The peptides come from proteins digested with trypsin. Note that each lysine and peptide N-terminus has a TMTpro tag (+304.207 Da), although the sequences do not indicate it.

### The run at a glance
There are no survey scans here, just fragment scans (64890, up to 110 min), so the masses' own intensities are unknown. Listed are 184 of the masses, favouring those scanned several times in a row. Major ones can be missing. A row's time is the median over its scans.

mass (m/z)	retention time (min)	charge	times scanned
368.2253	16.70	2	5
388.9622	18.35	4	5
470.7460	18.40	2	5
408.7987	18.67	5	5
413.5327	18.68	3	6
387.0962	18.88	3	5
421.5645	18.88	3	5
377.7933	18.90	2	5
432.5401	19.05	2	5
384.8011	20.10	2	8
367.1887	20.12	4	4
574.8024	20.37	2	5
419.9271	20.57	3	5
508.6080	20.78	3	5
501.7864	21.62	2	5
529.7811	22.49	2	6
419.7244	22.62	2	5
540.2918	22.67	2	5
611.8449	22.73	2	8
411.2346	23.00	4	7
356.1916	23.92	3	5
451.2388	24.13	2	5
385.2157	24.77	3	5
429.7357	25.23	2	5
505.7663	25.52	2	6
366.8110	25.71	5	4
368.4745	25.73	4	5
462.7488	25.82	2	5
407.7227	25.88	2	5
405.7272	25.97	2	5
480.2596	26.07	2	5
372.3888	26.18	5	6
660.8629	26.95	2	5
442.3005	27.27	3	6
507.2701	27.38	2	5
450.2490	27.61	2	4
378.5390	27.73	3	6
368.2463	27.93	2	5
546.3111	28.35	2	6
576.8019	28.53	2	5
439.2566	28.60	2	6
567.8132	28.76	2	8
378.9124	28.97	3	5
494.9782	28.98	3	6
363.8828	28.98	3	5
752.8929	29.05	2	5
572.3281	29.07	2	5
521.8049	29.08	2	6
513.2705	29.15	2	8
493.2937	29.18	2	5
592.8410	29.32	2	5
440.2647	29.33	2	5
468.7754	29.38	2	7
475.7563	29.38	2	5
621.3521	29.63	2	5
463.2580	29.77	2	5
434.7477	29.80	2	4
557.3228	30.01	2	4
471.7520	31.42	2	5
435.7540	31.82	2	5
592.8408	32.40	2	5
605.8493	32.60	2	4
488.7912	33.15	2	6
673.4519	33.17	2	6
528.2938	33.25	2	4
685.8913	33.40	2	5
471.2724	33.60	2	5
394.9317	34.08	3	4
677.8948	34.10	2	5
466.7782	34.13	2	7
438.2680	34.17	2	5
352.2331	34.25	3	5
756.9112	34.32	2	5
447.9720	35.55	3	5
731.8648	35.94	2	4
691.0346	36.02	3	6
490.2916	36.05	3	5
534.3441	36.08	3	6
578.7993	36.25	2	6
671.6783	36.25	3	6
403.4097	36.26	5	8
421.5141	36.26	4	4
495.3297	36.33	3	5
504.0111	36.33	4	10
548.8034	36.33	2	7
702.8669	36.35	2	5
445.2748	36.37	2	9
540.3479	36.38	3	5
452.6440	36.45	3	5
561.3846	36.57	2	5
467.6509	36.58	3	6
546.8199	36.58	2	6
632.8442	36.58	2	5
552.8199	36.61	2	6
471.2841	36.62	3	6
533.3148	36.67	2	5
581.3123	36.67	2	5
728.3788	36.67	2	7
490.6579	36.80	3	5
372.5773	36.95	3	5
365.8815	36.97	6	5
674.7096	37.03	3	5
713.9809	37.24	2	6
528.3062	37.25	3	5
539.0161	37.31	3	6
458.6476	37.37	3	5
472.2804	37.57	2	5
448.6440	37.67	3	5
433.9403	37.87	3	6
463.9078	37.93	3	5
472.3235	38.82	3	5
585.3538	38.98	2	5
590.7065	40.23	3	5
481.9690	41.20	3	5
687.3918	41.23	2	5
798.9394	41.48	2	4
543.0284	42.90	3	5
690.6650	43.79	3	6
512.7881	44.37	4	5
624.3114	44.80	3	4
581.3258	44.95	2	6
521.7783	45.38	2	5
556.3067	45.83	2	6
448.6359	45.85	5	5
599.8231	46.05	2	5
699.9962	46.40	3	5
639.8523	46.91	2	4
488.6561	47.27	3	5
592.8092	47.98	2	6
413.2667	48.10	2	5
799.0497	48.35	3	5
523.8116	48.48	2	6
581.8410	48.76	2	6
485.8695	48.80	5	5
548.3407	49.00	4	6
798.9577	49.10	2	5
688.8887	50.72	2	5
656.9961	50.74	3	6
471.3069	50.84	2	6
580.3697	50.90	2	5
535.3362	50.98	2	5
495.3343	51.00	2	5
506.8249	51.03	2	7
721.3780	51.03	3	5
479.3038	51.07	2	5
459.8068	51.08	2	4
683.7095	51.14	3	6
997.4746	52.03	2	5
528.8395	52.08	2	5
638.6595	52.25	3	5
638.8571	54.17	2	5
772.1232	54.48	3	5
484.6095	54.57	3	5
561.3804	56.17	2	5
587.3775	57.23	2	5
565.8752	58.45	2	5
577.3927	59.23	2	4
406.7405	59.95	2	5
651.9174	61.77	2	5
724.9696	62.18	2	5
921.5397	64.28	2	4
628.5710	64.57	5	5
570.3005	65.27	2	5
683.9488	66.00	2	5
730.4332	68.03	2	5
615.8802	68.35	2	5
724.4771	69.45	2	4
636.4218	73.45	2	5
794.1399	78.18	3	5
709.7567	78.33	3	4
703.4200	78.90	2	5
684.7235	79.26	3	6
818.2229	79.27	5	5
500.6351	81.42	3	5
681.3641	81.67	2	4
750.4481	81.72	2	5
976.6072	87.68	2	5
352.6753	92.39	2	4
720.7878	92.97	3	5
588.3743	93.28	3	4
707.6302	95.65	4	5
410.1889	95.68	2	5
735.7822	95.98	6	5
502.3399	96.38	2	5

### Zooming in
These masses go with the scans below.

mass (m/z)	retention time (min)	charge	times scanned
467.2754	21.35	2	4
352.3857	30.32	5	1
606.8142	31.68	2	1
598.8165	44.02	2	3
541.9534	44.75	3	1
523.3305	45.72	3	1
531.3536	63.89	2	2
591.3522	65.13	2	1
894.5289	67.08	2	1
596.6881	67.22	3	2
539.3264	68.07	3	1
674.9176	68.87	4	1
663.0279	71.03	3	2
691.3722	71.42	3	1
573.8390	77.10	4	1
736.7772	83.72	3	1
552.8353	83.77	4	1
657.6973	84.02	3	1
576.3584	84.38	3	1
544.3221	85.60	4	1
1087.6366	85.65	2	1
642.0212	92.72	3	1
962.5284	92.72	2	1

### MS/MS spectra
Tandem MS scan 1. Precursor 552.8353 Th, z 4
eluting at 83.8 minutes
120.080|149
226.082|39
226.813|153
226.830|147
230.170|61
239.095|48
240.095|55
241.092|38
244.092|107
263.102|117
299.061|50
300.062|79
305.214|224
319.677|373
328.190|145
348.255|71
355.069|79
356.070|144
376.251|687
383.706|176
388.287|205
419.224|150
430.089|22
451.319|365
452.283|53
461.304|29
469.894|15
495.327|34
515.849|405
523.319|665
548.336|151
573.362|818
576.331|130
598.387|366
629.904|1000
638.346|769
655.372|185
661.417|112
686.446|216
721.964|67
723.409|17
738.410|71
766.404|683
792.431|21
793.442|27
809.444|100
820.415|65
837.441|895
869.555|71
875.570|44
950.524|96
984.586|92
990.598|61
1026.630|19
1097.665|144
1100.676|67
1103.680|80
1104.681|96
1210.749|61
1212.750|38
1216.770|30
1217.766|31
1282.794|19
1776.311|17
Top candidate: AFDQAIIDKFK 99%
Fragment ions:
y1 451.319
y2 598.387
y3^2 515.849
y4^2 573.362
y5^2 629.904
y6^2 686.446
y7^2 721.964
b1 376.251
b2 523.319
b3 638.346
b4 766.404
b5 837.441
b6 950.524
b5-17 820.415
a1 348.255
a2 495.327
a4 738.410
a5 809.444
precursor-18^4 548.336
internal DQ 244.092
internal FD 263.102
internal IDK 661.417
Imm-F 120.080
intact tag 305.214

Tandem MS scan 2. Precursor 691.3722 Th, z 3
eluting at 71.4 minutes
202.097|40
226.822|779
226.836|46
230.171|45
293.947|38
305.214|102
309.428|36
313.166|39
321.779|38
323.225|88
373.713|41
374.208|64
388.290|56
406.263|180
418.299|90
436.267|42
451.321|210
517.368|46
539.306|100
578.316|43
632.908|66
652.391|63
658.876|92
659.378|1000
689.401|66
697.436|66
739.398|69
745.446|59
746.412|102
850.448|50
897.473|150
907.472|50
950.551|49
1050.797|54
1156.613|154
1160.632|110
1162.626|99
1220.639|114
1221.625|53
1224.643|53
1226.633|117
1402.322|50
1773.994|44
Top candidate: TPWGAGTSLNMLHQVR 90%
Fragment ions:
y4 539.306
y5 652.391
y7 897.473
b1 406.263
b3 689.401
b4 746.412
intact tag 305.214

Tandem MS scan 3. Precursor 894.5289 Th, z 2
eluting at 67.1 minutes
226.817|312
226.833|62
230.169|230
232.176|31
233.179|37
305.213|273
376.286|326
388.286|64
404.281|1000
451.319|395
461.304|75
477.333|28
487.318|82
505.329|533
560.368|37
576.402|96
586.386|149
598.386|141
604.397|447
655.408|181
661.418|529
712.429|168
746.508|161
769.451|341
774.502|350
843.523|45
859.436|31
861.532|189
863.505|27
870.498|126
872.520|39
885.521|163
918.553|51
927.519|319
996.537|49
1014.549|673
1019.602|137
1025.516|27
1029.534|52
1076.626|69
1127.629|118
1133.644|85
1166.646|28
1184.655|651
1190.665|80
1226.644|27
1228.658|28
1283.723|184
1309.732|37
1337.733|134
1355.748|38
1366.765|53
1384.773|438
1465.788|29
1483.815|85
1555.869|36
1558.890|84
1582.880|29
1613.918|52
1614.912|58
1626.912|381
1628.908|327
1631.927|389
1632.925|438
Top candidate: VTVGISGTGGGFK 99%
Fragment ions:
y1 451.319
y2 598.386
y3 655.408
y4 712.429
y5 769.451
y6 870.498
y7 927.519
y8 1014.549
y9 1127.629
y10 1184.655
y11 1283.723
y12 1384.773
b1 404.281
b2 505.329
b3 604.397
b4 661.418
b5 774.502
b6 861.532
b7 918.553
b8 1019.602
b9 1076.626
b10 1133.644
b11 1190.665
b12 1337.733
y8-18 996.537
y10-18 1166.646
y12-18 1366.765
b2-18 487.318
b3-18 586.386
b6-18 843.523
a1 376.286
a2 477.333
a3 576.402
a5 746.508
a12 1309.732
precursor-18^2 885.521
intact tag 305.213

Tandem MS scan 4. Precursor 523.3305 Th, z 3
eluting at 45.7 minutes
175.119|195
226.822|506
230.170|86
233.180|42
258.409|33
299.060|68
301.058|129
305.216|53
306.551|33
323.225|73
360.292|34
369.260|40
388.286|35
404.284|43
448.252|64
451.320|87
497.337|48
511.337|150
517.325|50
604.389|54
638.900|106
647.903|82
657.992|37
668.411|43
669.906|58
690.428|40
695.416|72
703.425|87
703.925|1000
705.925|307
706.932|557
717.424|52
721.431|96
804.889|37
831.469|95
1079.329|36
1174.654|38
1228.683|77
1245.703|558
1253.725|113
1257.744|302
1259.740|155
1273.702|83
Top candidate: KNGLVSSVR 99%
Fragment ions:
y1 175.119
y4 448.252
y7 717.424
y8 831.469
b1^2 369.260
b4^2 511.337
b6^2 604.389
b7^2 647.903
b7-18^2 638.900
precursor-18^3 517.325
intact tag 305.216

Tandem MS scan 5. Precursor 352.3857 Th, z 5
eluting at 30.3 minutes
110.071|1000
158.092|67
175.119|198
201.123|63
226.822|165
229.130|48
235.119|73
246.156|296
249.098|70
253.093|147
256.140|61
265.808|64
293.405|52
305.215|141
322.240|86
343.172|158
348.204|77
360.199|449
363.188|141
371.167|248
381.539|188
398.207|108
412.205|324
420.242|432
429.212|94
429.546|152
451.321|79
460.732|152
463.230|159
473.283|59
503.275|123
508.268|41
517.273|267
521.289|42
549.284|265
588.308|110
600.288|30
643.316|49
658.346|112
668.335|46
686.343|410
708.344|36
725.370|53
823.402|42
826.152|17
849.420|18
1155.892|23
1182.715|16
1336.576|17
Top candidate: DEHHPLHDLNAR 99%
Fragment ions:
y1 175.119
y2 246.156
y3 360.199
y4 473.283
y5 588.308
y6 725.370
y6^2 363.188
b1 420.242
b2 549.284
b3 686.343
b4 823.402
b4^2 412.205
b5^2 460.732
b6^2 517.273
b8^2 643.316
b8^3 429.212
y1-17 158.092
y2-17 229.130
y3-17 343.172
y6-17 708.344
b3-18 668.335
b6-18^2 508.268
a2 521.289
a3 658.346
internal HP 235.119
internal HD 253.093
internal HPL 348.204
internal PLHD 463.230
Imm-H 110.071
intact tag 305.215

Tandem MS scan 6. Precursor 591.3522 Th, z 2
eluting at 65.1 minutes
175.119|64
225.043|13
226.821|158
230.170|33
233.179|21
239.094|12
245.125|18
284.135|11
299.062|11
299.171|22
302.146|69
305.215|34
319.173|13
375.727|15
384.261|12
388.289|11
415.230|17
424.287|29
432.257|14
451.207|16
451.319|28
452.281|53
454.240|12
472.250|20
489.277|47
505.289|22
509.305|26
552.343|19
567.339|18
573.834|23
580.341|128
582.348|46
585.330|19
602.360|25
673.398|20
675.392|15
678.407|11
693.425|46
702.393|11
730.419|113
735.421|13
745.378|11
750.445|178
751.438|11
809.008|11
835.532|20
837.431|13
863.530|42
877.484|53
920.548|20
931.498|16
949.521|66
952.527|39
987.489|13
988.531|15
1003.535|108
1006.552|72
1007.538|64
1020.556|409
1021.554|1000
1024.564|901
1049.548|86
Top candidate: FGAIGIGSR 99%
Fragment ions:
y1 175.119
y3 319.173
y4 432.257
y5 489.277
y6 602.360
y7 673.398
y8 730.419
b1 452.281
b2 509.305
b3 580.341
b4 693.425
b5 750.445
b6 863.530
b7 920.548
y2-17 245.125
y3-17 302.146
y4-17 415.230
y5-17 472.250
y6-17 585.330
a1 424.287
a3 552.343
a6 835.532
precursor-18^2 582.348
internal GAIG 299.171
intact tag 305.215

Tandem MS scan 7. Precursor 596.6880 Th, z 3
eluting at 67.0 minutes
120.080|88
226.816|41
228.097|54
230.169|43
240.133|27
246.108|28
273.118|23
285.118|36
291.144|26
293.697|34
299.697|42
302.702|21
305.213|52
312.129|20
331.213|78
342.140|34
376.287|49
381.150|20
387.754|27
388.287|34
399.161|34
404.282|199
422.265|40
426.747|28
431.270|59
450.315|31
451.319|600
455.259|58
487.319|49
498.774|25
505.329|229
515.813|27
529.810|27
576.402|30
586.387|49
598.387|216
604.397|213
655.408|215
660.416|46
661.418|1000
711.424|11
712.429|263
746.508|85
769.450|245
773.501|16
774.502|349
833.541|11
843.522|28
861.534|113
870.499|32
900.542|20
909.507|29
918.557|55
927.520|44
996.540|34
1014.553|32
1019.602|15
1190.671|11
The same neutral mass as scan 3, in a different charge state and at about the same time. Recurring here: scan 3's y1, y2, y3, y4, y5, y6, y7 and y8.
Top candidate: VTVGISGTGGGFK 99%
Fragment ions:
y1 451.319
y2 598.387
y2^2 299.697
y3 655.408
y4 712.429
y5 769.450
y6 870.499
y7 927.520
y8 1014.553
b1 404.282
b2 505.329
b3 604.397
b4 661.418
b5 774.502
b6 861.534
b7 918.557
b8 1019.602
b11 1190.671
y6-18^2 426.747
y7-18 909.507
y7-18^2 455.259
y8-18 996.540
y8-18^2 498.774
b2-18 487.319
b3-18 586.387
b6-18 843.522
b7-18 900.542
a1 376.287
a3 576.402
a5 746.508
a6 833.541
internal SGT-18 228.097
internal SGT 246.108
internal GTGG 273.118
Imm-F 120.080
intact tag 305.213

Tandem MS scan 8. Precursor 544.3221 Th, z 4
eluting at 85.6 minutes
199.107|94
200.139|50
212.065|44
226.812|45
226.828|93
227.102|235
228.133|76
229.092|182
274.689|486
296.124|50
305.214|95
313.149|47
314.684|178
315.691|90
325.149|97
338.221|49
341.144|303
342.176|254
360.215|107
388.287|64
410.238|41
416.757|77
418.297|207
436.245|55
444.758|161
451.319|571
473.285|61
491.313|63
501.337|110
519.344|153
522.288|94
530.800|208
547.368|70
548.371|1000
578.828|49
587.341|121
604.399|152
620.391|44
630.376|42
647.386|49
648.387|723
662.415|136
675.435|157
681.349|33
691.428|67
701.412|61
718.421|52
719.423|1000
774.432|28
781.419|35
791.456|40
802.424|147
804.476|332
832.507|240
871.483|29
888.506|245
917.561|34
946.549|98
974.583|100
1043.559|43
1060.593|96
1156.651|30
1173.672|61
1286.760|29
Top candidate: LTEALNNLIPENPK 99%
Fragment ions:
y1 451.319
y2 548.371
y2^2 274.689
y3 662.415
y4 791.456
y5 888.506
y5^2 444.758
b1 418.297
b2 519.344
b3 648.387
b4 719.423
b5 832.507
b6 946.549
b7 1060.593
b8 1173.672
b9 1286.760
y4-17 774.432
y5-17 871.483
y5-17^2 436.245
b2-18 501.337
b3-18 630.376
b4-18 701.412
b7-17 1043.559
b8-17 1156.651
a3 620.391
a4 691.428
internal PE-28 199.107
internal LN-28 200.139
internal PE 227.102
internal LN 228.133
internal NN 229.092
internal PEN 341.144
internal LNN 342.176
intact tag 305.214

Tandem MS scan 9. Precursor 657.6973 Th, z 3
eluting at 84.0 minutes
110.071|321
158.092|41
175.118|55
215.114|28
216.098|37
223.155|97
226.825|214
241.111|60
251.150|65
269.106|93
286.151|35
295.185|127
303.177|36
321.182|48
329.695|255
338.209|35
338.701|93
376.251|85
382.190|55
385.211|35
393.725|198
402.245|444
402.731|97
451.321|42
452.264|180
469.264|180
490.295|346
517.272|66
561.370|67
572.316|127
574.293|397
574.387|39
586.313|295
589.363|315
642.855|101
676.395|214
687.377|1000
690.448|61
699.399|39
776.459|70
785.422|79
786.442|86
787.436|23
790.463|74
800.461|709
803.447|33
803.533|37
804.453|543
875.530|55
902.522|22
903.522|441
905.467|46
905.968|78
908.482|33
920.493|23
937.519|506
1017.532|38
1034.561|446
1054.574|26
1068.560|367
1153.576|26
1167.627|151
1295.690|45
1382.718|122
Top candidate: ANVSQVMHIIGDVAGR 99%
Fragment ions:
y1 175.118
y3 303.177
y4 402.245
y5 517.272
y6 574.293
y7 687.377
y8 800.461
y9 937.519
y9^2 469.264
y10 1068.560
y11 1167.627
y12 1295.690
y13 1382.718
b1 376.251
b2 490.295
b3 589.363
b4 676.395
b5 804.453
b6 903.522
b7 1034.561
b8^2 586.313
b9^2 642.855
b10^2 699.399
b12^2 785.422
y1-17 158.092
y2-17 215.114
y3-17 286.151
y9-17 920.493
b5-18 786.442
b7-17 1017.532
a3 561.370
a5 776.459
a6 875.530
internal SQ 216.098
internal HI-28 223.155
internal MH-28 241.111
internal HI 251.150
internal MH 269.106
internal MHI 382.190
Imm-H 110.071

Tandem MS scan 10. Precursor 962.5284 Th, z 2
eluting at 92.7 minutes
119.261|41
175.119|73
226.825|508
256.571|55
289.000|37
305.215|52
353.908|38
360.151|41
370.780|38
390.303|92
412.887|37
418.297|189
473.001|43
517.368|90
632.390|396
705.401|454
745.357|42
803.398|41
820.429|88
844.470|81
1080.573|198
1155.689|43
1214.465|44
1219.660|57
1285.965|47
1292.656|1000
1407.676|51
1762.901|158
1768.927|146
Top candidate: LVDPDFIDLFGVNR 99%
Fragment ions:
y1 175.119
y6 705.401
y7 820.429
y9 1080.573
y11 1292.656
y12 1407.676
b1 418.297
b2 517.368
b3 632.390
b5 844.470
b8 1219.660
y7-17 803.398
y13-17^2 745.357
a1 390.303
internal PDF 360.151
intact tag 305.215

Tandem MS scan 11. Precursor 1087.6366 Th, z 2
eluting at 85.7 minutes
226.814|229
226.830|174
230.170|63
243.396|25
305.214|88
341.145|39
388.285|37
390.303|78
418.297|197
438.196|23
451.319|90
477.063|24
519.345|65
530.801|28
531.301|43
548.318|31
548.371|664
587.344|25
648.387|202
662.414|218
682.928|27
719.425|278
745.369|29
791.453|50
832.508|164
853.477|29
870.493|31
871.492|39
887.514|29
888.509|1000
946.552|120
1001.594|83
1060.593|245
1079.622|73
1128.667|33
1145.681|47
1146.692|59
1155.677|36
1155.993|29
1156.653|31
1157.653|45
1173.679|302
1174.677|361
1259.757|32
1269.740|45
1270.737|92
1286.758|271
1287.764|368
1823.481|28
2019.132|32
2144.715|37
The same neutral mass as scan 8, in a different charge state and at about the same time. Shared peaks include scan 8's b7, b8, b9, y1, y2, y3, y4 and y5.
Top candidate: LTEALNNLIPENPK 99%
Fragment ions:
y1 451.319
y2 548.371
y3 662.414
y4 791.453
y5 888.509
y6 1001.594
b1 418.297
b2 519.345
b3 648.387
b4 719.425
b5 832.508
b6 946.552
b7 1060.593
b8 1173.679
b9 1286.758
y5-18 870.493
b8-18 1155.677
b8-17 1156.653
b9-17 1269.740
a1 390.303
a8 1145.681
internal PEN 341.145
internal PENP 438.196
intact tag 305.214
a8 iso1 1146.692
b8 iso1 1174.677
b9 iso1 1287.764

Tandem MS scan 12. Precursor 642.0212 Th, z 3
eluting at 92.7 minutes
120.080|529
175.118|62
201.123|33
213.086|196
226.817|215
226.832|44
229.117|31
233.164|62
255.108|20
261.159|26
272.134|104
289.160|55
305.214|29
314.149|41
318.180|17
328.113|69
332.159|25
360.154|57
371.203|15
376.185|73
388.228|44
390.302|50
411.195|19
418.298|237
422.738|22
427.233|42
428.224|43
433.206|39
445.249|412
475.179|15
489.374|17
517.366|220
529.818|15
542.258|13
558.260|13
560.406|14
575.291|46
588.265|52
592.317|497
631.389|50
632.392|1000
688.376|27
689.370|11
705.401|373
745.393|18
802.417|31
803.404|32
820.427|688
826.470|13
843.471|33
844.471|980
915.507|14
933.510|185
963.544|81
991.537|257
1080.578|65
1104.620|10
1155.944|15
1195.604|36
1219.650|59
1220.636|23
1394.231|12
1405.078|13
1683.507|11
Same neutral mass as scan 10, in a different charge state and at about the same time. The peaks in common include that scan's b2, b3, b5, b8, y1, y6, y7 and y9.
Top candidate: LVDPDFIDLFGVNR 99%
Fragment ions:
y1 175.118
y2 289.160
y3 388.228
y4 445.249
y5 592.317
y6 705.401
y7 820.427
y8 933.510
y9 1080.578
y10 1195.604
b1 418.298
b2 517.366
b3 632.392
b5 844.471
b6 991.537
b7 1104.620
b8 1219.650
y2-17 272.134
y3-17 371.203
y4-17 428.224
y5-17 575.291
y6-17 688.376
y7-18 802.417
y7-17 803.404
y8-18 915.507
a1 390.302
a2 489.374
a6 963.544
internal ID-28 201.123
internal DP 213.086
internal ID 229.117
internal FI-28 233.164
internal FI 261.159
internal LFG 318.180
internal DPD 328.113
internal PDF 360.154
internal DFI 376.185
internal DLFG 433.206
internal DPDF 475.179
internal PDFID 588.265
Imm-F 120.080
intact tag 305.214

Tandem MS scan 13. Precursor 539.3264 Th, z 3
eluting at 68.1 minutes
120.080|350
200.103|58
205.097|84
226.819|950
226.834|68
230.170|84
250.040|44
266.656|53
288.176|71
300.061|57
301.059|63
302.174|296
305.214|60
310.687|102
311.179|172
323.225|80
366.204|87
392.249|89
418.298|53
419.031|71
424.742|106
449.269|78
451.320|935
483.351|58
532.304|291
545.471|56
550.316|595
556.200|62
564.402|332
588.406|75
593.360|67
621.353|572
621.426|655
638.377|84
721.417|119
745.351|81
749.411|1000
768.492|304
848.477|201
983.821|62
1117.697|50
Top candidate: SGTAQVFGLK 99%
Fragment ions:
y1 451.320
y2 564.402
y3 621.426
y4 768.492
b1 392.249
b2 449.269
b3 550.316
b4 621.353
b5 749.411
b6 848.477
b3-18 532.304
a4 593.360
a5 721.417
internal AQ 200.103
internal FG 205.097
Imm-F 120.080
intact tag 305.214

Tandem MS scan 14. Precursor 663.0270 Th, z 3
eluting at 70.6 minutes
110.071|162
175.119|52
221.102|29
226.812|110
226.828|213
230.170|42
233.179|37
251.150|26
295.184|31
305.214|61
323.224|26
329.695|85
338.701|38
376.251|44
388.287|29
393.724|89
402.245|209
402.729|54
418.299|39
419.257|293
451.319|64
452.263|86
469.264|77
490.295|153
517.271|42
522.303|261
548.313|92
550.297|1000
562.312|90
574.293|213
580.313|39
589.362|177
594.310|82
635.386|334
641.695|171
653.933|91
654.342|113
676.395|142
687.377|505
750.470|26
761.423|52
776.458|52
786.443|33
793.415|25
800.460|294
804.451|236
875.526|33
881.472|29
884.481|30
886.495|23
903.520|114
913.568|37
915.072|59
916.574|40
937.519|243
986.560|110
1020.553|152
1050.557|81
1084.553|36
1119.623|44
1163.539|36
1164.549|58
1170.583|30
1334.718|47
Against scan 9, the neutral mass is about 15.99 Da heavier. The peaks in common include scan 9's y1, y4, y5, y6, y7, y8, y9 and y9^2. Shifted by that mass, divided by the ion's charge: scan 9's b7 to 1050.557, b8^2 to 594.310, b12^2 to 793.415, y10 to 1084.553.
Top candidate: ANVSQVM[+15.9949]HIIGDVAGR 99%
Fragment ions:
y1 175.119
y4 402.245
y5 517.271
y6 574.293
y7 687.377
y8 800.460
y9 937.519
y9^2 469.264
y10 1084.553
b1 376.251
b2 490.295
b3 589.362
b4 676.395
b5 804.451
b6 903.520
b7 1050.557
b8^2 594.310
b12^2 793.415
y10-64 1020.553
y11-64 1119.623
y13-64 1334.718
b5-18 786.443
b6-17 886.495
b7-64 986.560
b8-17 1170.583
a5 776.458
a6 875.526
precursor-64^3 641.695
internal HI 251.150
Imm-H 110.071
intact tag 305.214

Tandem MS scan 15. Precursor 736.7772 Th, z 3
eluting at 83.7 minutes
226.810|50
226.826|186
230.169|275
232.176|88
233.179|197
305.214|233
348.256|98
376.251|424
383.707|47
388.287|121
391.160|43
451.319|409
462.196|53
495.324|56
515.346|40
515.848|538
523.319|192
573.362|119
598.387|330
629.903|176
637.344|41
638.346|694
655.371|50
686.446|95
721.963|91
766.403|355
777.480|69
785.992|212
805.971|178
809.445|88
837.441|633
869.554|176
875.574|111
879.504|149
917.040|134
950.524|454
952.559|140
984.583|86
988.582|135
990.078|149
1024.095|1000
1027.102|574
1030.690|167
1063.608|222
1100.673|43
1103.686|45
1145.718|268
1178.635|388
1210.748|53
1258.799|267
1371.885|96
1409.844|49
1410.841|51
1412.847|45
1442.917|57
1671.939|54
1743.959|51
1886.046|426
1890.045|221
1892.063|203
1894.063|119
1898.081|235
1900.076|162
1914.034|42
The same neutral mass as scan 1, at another charge and at about the same time. Recurring here: that scan's b6, y1, y2, y3^2, y4^2, y5^2, y6^2 and y7^2.
Top candidate: AFDQAIIDKFK 99%
Fragment ions:
y1 451.319
y2 598.387
y3 1030.690
y3^2 515.848
y4 1145.718
y4^2 573.362
y5 1258.799
y5^2 629.903
y6 1371.885
y6^2 686.446
y7 1442.917
y7^2 721.963
y8^2 785.992
y10^2 917.040
b1 376.251
b2 523.319
b3 638.346
b4 766.403
b5 837.441
b6 950.524
b7 1063.608
b8 1178.635
b9^2 805.971
b10^2 879.504
y8-17^2 777.480
a1 348.256
a2 495.324
a5 809.445
internal FDQ 391.160
internal FDQA 462.196
intact tag 305.214

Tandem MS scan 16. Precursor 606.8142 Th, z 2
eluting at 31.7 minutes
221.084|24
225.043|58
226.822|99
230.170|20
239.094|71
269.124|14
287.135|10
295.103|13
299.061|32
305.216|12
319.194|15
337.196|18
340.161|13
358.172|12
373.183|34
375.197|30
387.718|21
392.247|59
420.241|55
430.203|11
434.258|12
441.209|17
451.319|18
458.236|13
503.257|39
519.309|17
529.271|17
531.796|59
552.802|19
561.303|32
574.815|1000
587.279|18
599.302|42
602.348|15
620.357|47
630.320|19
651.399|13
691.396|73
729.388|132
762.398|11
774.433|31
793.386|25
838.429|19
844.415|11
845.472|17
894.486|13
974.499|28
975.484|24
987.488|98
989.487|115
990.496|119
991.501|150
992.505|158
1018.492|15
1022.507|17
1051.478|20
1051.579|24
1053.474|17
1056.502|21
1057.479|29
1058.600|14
Top candidate: DVTAM[+15.9949]AER 90%
Fragment ions:
y3 375.197
y7 793.386
b1 420.241
b2 519.309
b3 620.357
b4 691.396
b5 838.429
y2-17 287.135
y3-17 358.172
y4-64 458.236
y5-64 529.271
y6-64 630.320
y7-64 729.388
b3-18 602.348
b5-64 774.433
b6-64 845.472
a1 392.247
precursor-64^2 574.815
intact tag 305.216

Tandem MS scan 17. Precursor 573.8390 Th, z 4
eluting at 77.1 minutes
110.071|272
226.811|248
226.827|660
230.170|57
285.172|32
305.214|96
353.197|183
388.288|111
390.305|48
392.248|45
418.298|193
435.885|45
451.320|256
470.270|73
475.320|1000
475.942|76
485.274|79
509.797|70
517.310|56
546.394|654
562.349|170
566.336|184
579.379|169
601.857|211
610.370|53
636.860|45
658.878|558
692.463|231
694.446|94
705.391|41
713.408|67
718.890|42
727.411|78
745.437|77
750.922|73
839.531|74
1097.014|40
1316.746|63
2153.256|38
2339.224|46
Top candidate: REDISLLANHFLQK 99%
Fragment ions:
y1 451.320
y2 579.379
y3 692.463
y4 839.531
b3 705.391
b3^2 353.197
b6^2 509.797
b7^2 566.336
b8^2 601.857
b9 1316.746
b9^2 658.878
b10^2 727.411
b10^3 485.274
y2-17 562.349
b10-17^2 718.890
Imm-H 110.071
intact tag 305.214

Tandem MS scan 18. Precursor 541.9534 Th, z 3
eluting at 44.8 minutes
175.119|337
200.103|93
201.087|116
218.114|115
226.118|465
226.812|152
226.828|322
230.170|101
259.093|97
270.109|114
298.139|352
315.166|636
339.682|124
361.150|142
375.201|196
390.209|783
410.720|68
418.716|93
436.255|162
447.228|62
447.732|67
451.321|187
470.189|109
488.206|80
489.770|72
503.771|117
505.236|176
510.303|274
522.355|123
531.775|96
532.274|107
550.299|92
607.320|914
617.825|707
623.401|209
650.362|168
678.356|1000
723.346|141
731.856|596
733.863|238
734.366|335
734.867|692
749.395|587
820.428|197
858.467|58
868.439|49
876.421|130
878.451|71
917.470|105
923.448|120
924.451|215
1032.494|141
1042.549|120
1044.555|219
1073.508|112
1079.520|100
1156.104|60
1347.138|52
Top candidate: MRDEGLIDSQR 99%
Fragment ions:
y1 175.119
y3 390.209
y4 505.236
y8 917.470
y9 1032.494
b1 436.255
b4^2 418.716
b5^2 447.228
b6^2 503.771
b8^2 617.825
y4-17 488.206
b5-17 876.421
b5^2 iso1 447.732
Probably mixed in: MGGGAAAGTEEAPQA [z=3] - y2 218.114, y3 315.166, b3 550.299, b4 607.320, b5 678.356, b6 749.395, b7 820.428

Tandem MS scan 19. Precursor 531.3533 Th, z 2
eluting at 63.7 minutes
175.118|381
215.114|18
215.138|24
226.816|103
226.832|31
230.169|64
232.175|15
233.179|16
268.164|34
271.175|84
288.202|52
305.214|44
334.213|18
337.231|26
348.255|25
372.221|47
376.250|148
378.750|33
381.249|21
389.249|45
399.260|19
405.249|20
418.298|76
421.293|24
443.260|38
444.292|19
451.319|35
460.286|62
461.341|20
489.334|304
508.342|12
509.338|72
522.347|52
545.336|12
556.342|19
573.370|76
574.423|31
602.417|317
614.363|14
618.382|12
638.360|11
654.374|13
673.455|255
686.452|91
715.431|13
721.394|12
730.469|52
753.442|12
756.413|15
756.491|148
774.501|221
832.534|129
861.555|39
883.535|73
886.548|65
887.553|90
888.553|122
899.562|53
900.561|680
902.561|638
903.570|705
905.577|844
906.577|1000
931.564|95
Top candidate: ALIATIR 85%; AILATLR 10%
Fragment ions for the leading candidate:
y1 175.118
y2 288.202
y3 389.249
y4 460.286
y5 573.370
y6 686.452
b1 376.250
b2 489.334
b3 602.417
b4 673.455
b5 774.501
y2-17 271.175
y3-17 372.221
y4-17 443.260
y5-17 556.342
b5-18 756.491
a1 348.255
a2 461.341
a3 574.423
precursor-18^2 522.347
internal LIAT 399.260
intact tag 305.214

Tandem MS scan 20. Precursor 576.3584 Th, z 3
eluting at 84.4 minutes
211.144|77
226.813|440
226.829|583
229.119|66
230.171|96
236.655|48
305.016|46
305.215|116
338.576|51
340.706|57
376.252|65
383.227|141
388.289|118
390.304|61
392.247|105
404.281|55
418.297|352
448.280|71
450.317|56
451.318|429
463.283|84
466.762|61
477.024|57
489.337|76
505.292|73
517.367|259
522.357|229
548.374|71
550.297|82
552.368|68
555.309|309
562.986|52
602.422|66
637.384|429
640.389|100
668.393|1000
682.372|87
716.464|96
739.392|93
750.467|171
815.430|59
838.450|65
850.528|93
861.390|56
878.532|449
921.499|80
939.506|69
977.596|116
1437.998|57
Top candidate: SYLPLVIDAK 99%
Fragment ions:
y1 451.318
y2 522.357
y3 637.384
y4 750.467
b1 392.247
b2 555.309
b3 668.393
b5 878.532
b6 977.596
internal LP 211.144
internal ID 229.119
intact tag 305.215

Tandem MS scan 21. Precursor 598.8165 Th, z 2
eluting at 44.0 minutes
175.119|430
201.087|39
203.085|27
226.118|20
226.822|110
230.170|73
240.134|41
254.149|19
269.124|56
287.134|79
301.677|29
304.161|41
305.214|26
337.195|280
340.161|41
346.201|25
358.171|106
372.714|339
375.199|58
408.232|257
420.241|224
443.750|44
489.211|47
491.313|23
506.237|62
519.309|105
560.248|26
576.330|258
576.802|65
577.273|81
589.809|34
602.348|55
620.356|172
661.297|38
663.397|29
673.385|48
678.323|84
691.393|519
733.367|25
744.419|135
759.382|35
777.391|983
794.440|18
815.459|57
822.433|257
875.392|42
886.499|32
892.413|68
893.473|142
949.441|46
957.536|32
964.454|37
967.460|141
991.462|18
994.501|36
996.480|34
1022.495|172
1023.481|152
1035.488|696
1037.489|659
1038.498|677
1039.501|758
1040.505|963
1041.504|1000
Against scan 16, the neutral mass is about 16.00 Da lighter. Shared peaks include scan 16's b1, b2, b3, b4 and y3. Shifted by that mass: that scan's b5 to 822.433, y7 to 777.391.
Top candidate: DVTAMAER 99%
Fragment ions:
y1 175.119
y2 304.161
y3 375.199
y4 506.237
y5 577.273
y6 678.323
y7 777.391
b1 420.241
b2 519.309
b3 620.356
b4 691.393
b5 822.433
b6 893.473
y2-17 287.134
y3-17 358.171
y4-17 489.211
y5-17 560.248
y6-17 661.297
y7-18 759.382
b3-18 602.348
b4-18 673.385
a2 491.313
a4 663.397
a5 794.440
precursor-18^2 589.809
intact tag 305.214

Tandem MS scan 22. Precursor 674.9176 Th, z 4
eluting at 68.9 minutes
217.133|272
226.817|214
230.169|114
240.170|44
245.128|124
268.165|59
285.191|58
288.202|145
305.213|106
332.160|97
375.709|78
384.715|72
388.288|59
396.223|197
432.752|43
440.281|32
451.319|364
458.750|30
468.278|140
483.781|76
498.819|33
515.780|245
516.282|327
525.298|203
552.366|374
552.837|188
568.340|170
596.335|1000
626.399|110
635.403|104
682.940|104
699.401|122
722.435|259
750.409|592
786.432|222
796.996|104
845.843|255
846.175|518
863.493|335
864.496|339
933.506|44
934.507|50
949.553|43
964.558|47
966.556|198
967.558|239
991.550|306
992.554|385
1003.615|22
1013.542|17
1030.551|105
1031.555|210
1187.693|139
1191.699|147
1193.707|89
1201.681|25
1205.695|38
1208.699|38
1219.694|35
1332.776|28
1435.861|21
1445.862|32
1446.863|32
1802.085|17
Top candidate: TGKTAAILLDTKGPEIR 90%
Fragment ions:
y2 288.202
y6 1003.615
y7^2 552.837
y8 1219.694
y9 1332.776
y10 1445.862
b4^2 498.819
b7^2 626.399
b8^2 682.940
b10^2 796.996
y8-18 1201.681
intact tag 305.213
y10 iso1 1446.863
Probably mixed in: YGAPGLQPFSM[+15.9949]TK [z=3] - y1 451.319, b2 525.298, y2 552.366, b3 596.335, y3 699.401, b5 750.409, y4 786.432, b6 863.493, y5 933.506, b7 991.550, y6 1030.551

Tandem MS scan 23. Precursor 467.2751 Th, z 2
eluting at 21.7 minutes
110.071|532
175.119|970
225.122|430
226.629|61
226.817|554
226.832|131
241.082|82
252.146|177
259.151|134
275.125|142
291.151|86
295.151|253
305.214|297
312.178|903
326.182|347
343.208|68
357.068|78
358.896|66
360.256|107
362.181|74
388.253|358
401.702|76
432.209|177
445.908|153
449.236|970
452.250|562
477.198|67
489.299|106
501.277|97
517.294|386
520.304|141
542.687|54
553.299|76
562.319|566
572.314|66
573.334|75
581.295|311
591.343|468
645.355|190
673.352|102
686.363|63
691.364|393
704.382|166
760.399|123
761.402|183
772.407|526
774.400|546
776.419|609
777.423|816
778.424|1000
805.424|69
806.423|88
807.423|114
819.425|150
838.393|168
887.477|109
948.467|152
Top candidate: GASAPAR 90%
Fragment ions:
y1 175.119
y3 343.208
y5 501.277
y6 572.314
b3 520.304
b4 591.343
y3-17 326.182
b4-18 573.334
intact tag 305.214
Probably mixed in: M[+15.9949]EQELHHR [z=3] - y2 312.178, y3 449.236, y4 562.319, b2 581.295, y5 691.364, y6 819.425, b4 838.393, y7 948.467

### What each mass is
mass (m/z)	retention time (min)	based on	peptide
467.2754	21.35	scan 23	GASAPAR
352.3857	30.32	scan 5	DEHHPLHDLNAR
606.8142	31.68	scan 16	DVTAM[+15.9949]AER
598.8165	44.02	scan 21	DVTAMAER
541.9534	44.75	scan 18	MRDEGLIDSQR
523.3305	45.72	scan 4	KNGLVSSVR
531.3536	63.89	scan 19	ALIATIR
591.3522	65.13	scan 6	FGAIGIGSR
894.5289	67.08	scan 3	VTVGISGTGGGFK
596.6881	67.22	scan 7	VTVGISGTGGGFK
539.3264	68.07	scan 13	SGTAQVFGLK
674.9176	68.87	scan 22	TGKTAAILLDTKGPEIR
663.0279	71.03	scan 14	ANVSQVM[+15.9949]HIIGDVAGR
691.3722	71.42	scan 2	TPWGAGTSLNMLHQVR
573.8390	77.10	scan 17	REDISLLANHFLQK
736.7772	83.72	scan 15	AFDQAIIDKFK
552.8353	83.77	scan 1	AFDQAIIDKFK
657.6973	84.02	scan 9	ANVSQVMHIIGDVAGR
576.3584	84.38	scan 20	SYLPLVIDAK
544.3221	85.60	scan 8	LTEALNNLIPENPK
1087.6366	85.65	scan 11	LTEALNNLIPENPK
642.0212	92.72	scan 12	LVDPDFIDLFGVNR
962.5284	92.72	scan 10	LVDPDFIDLFGVNR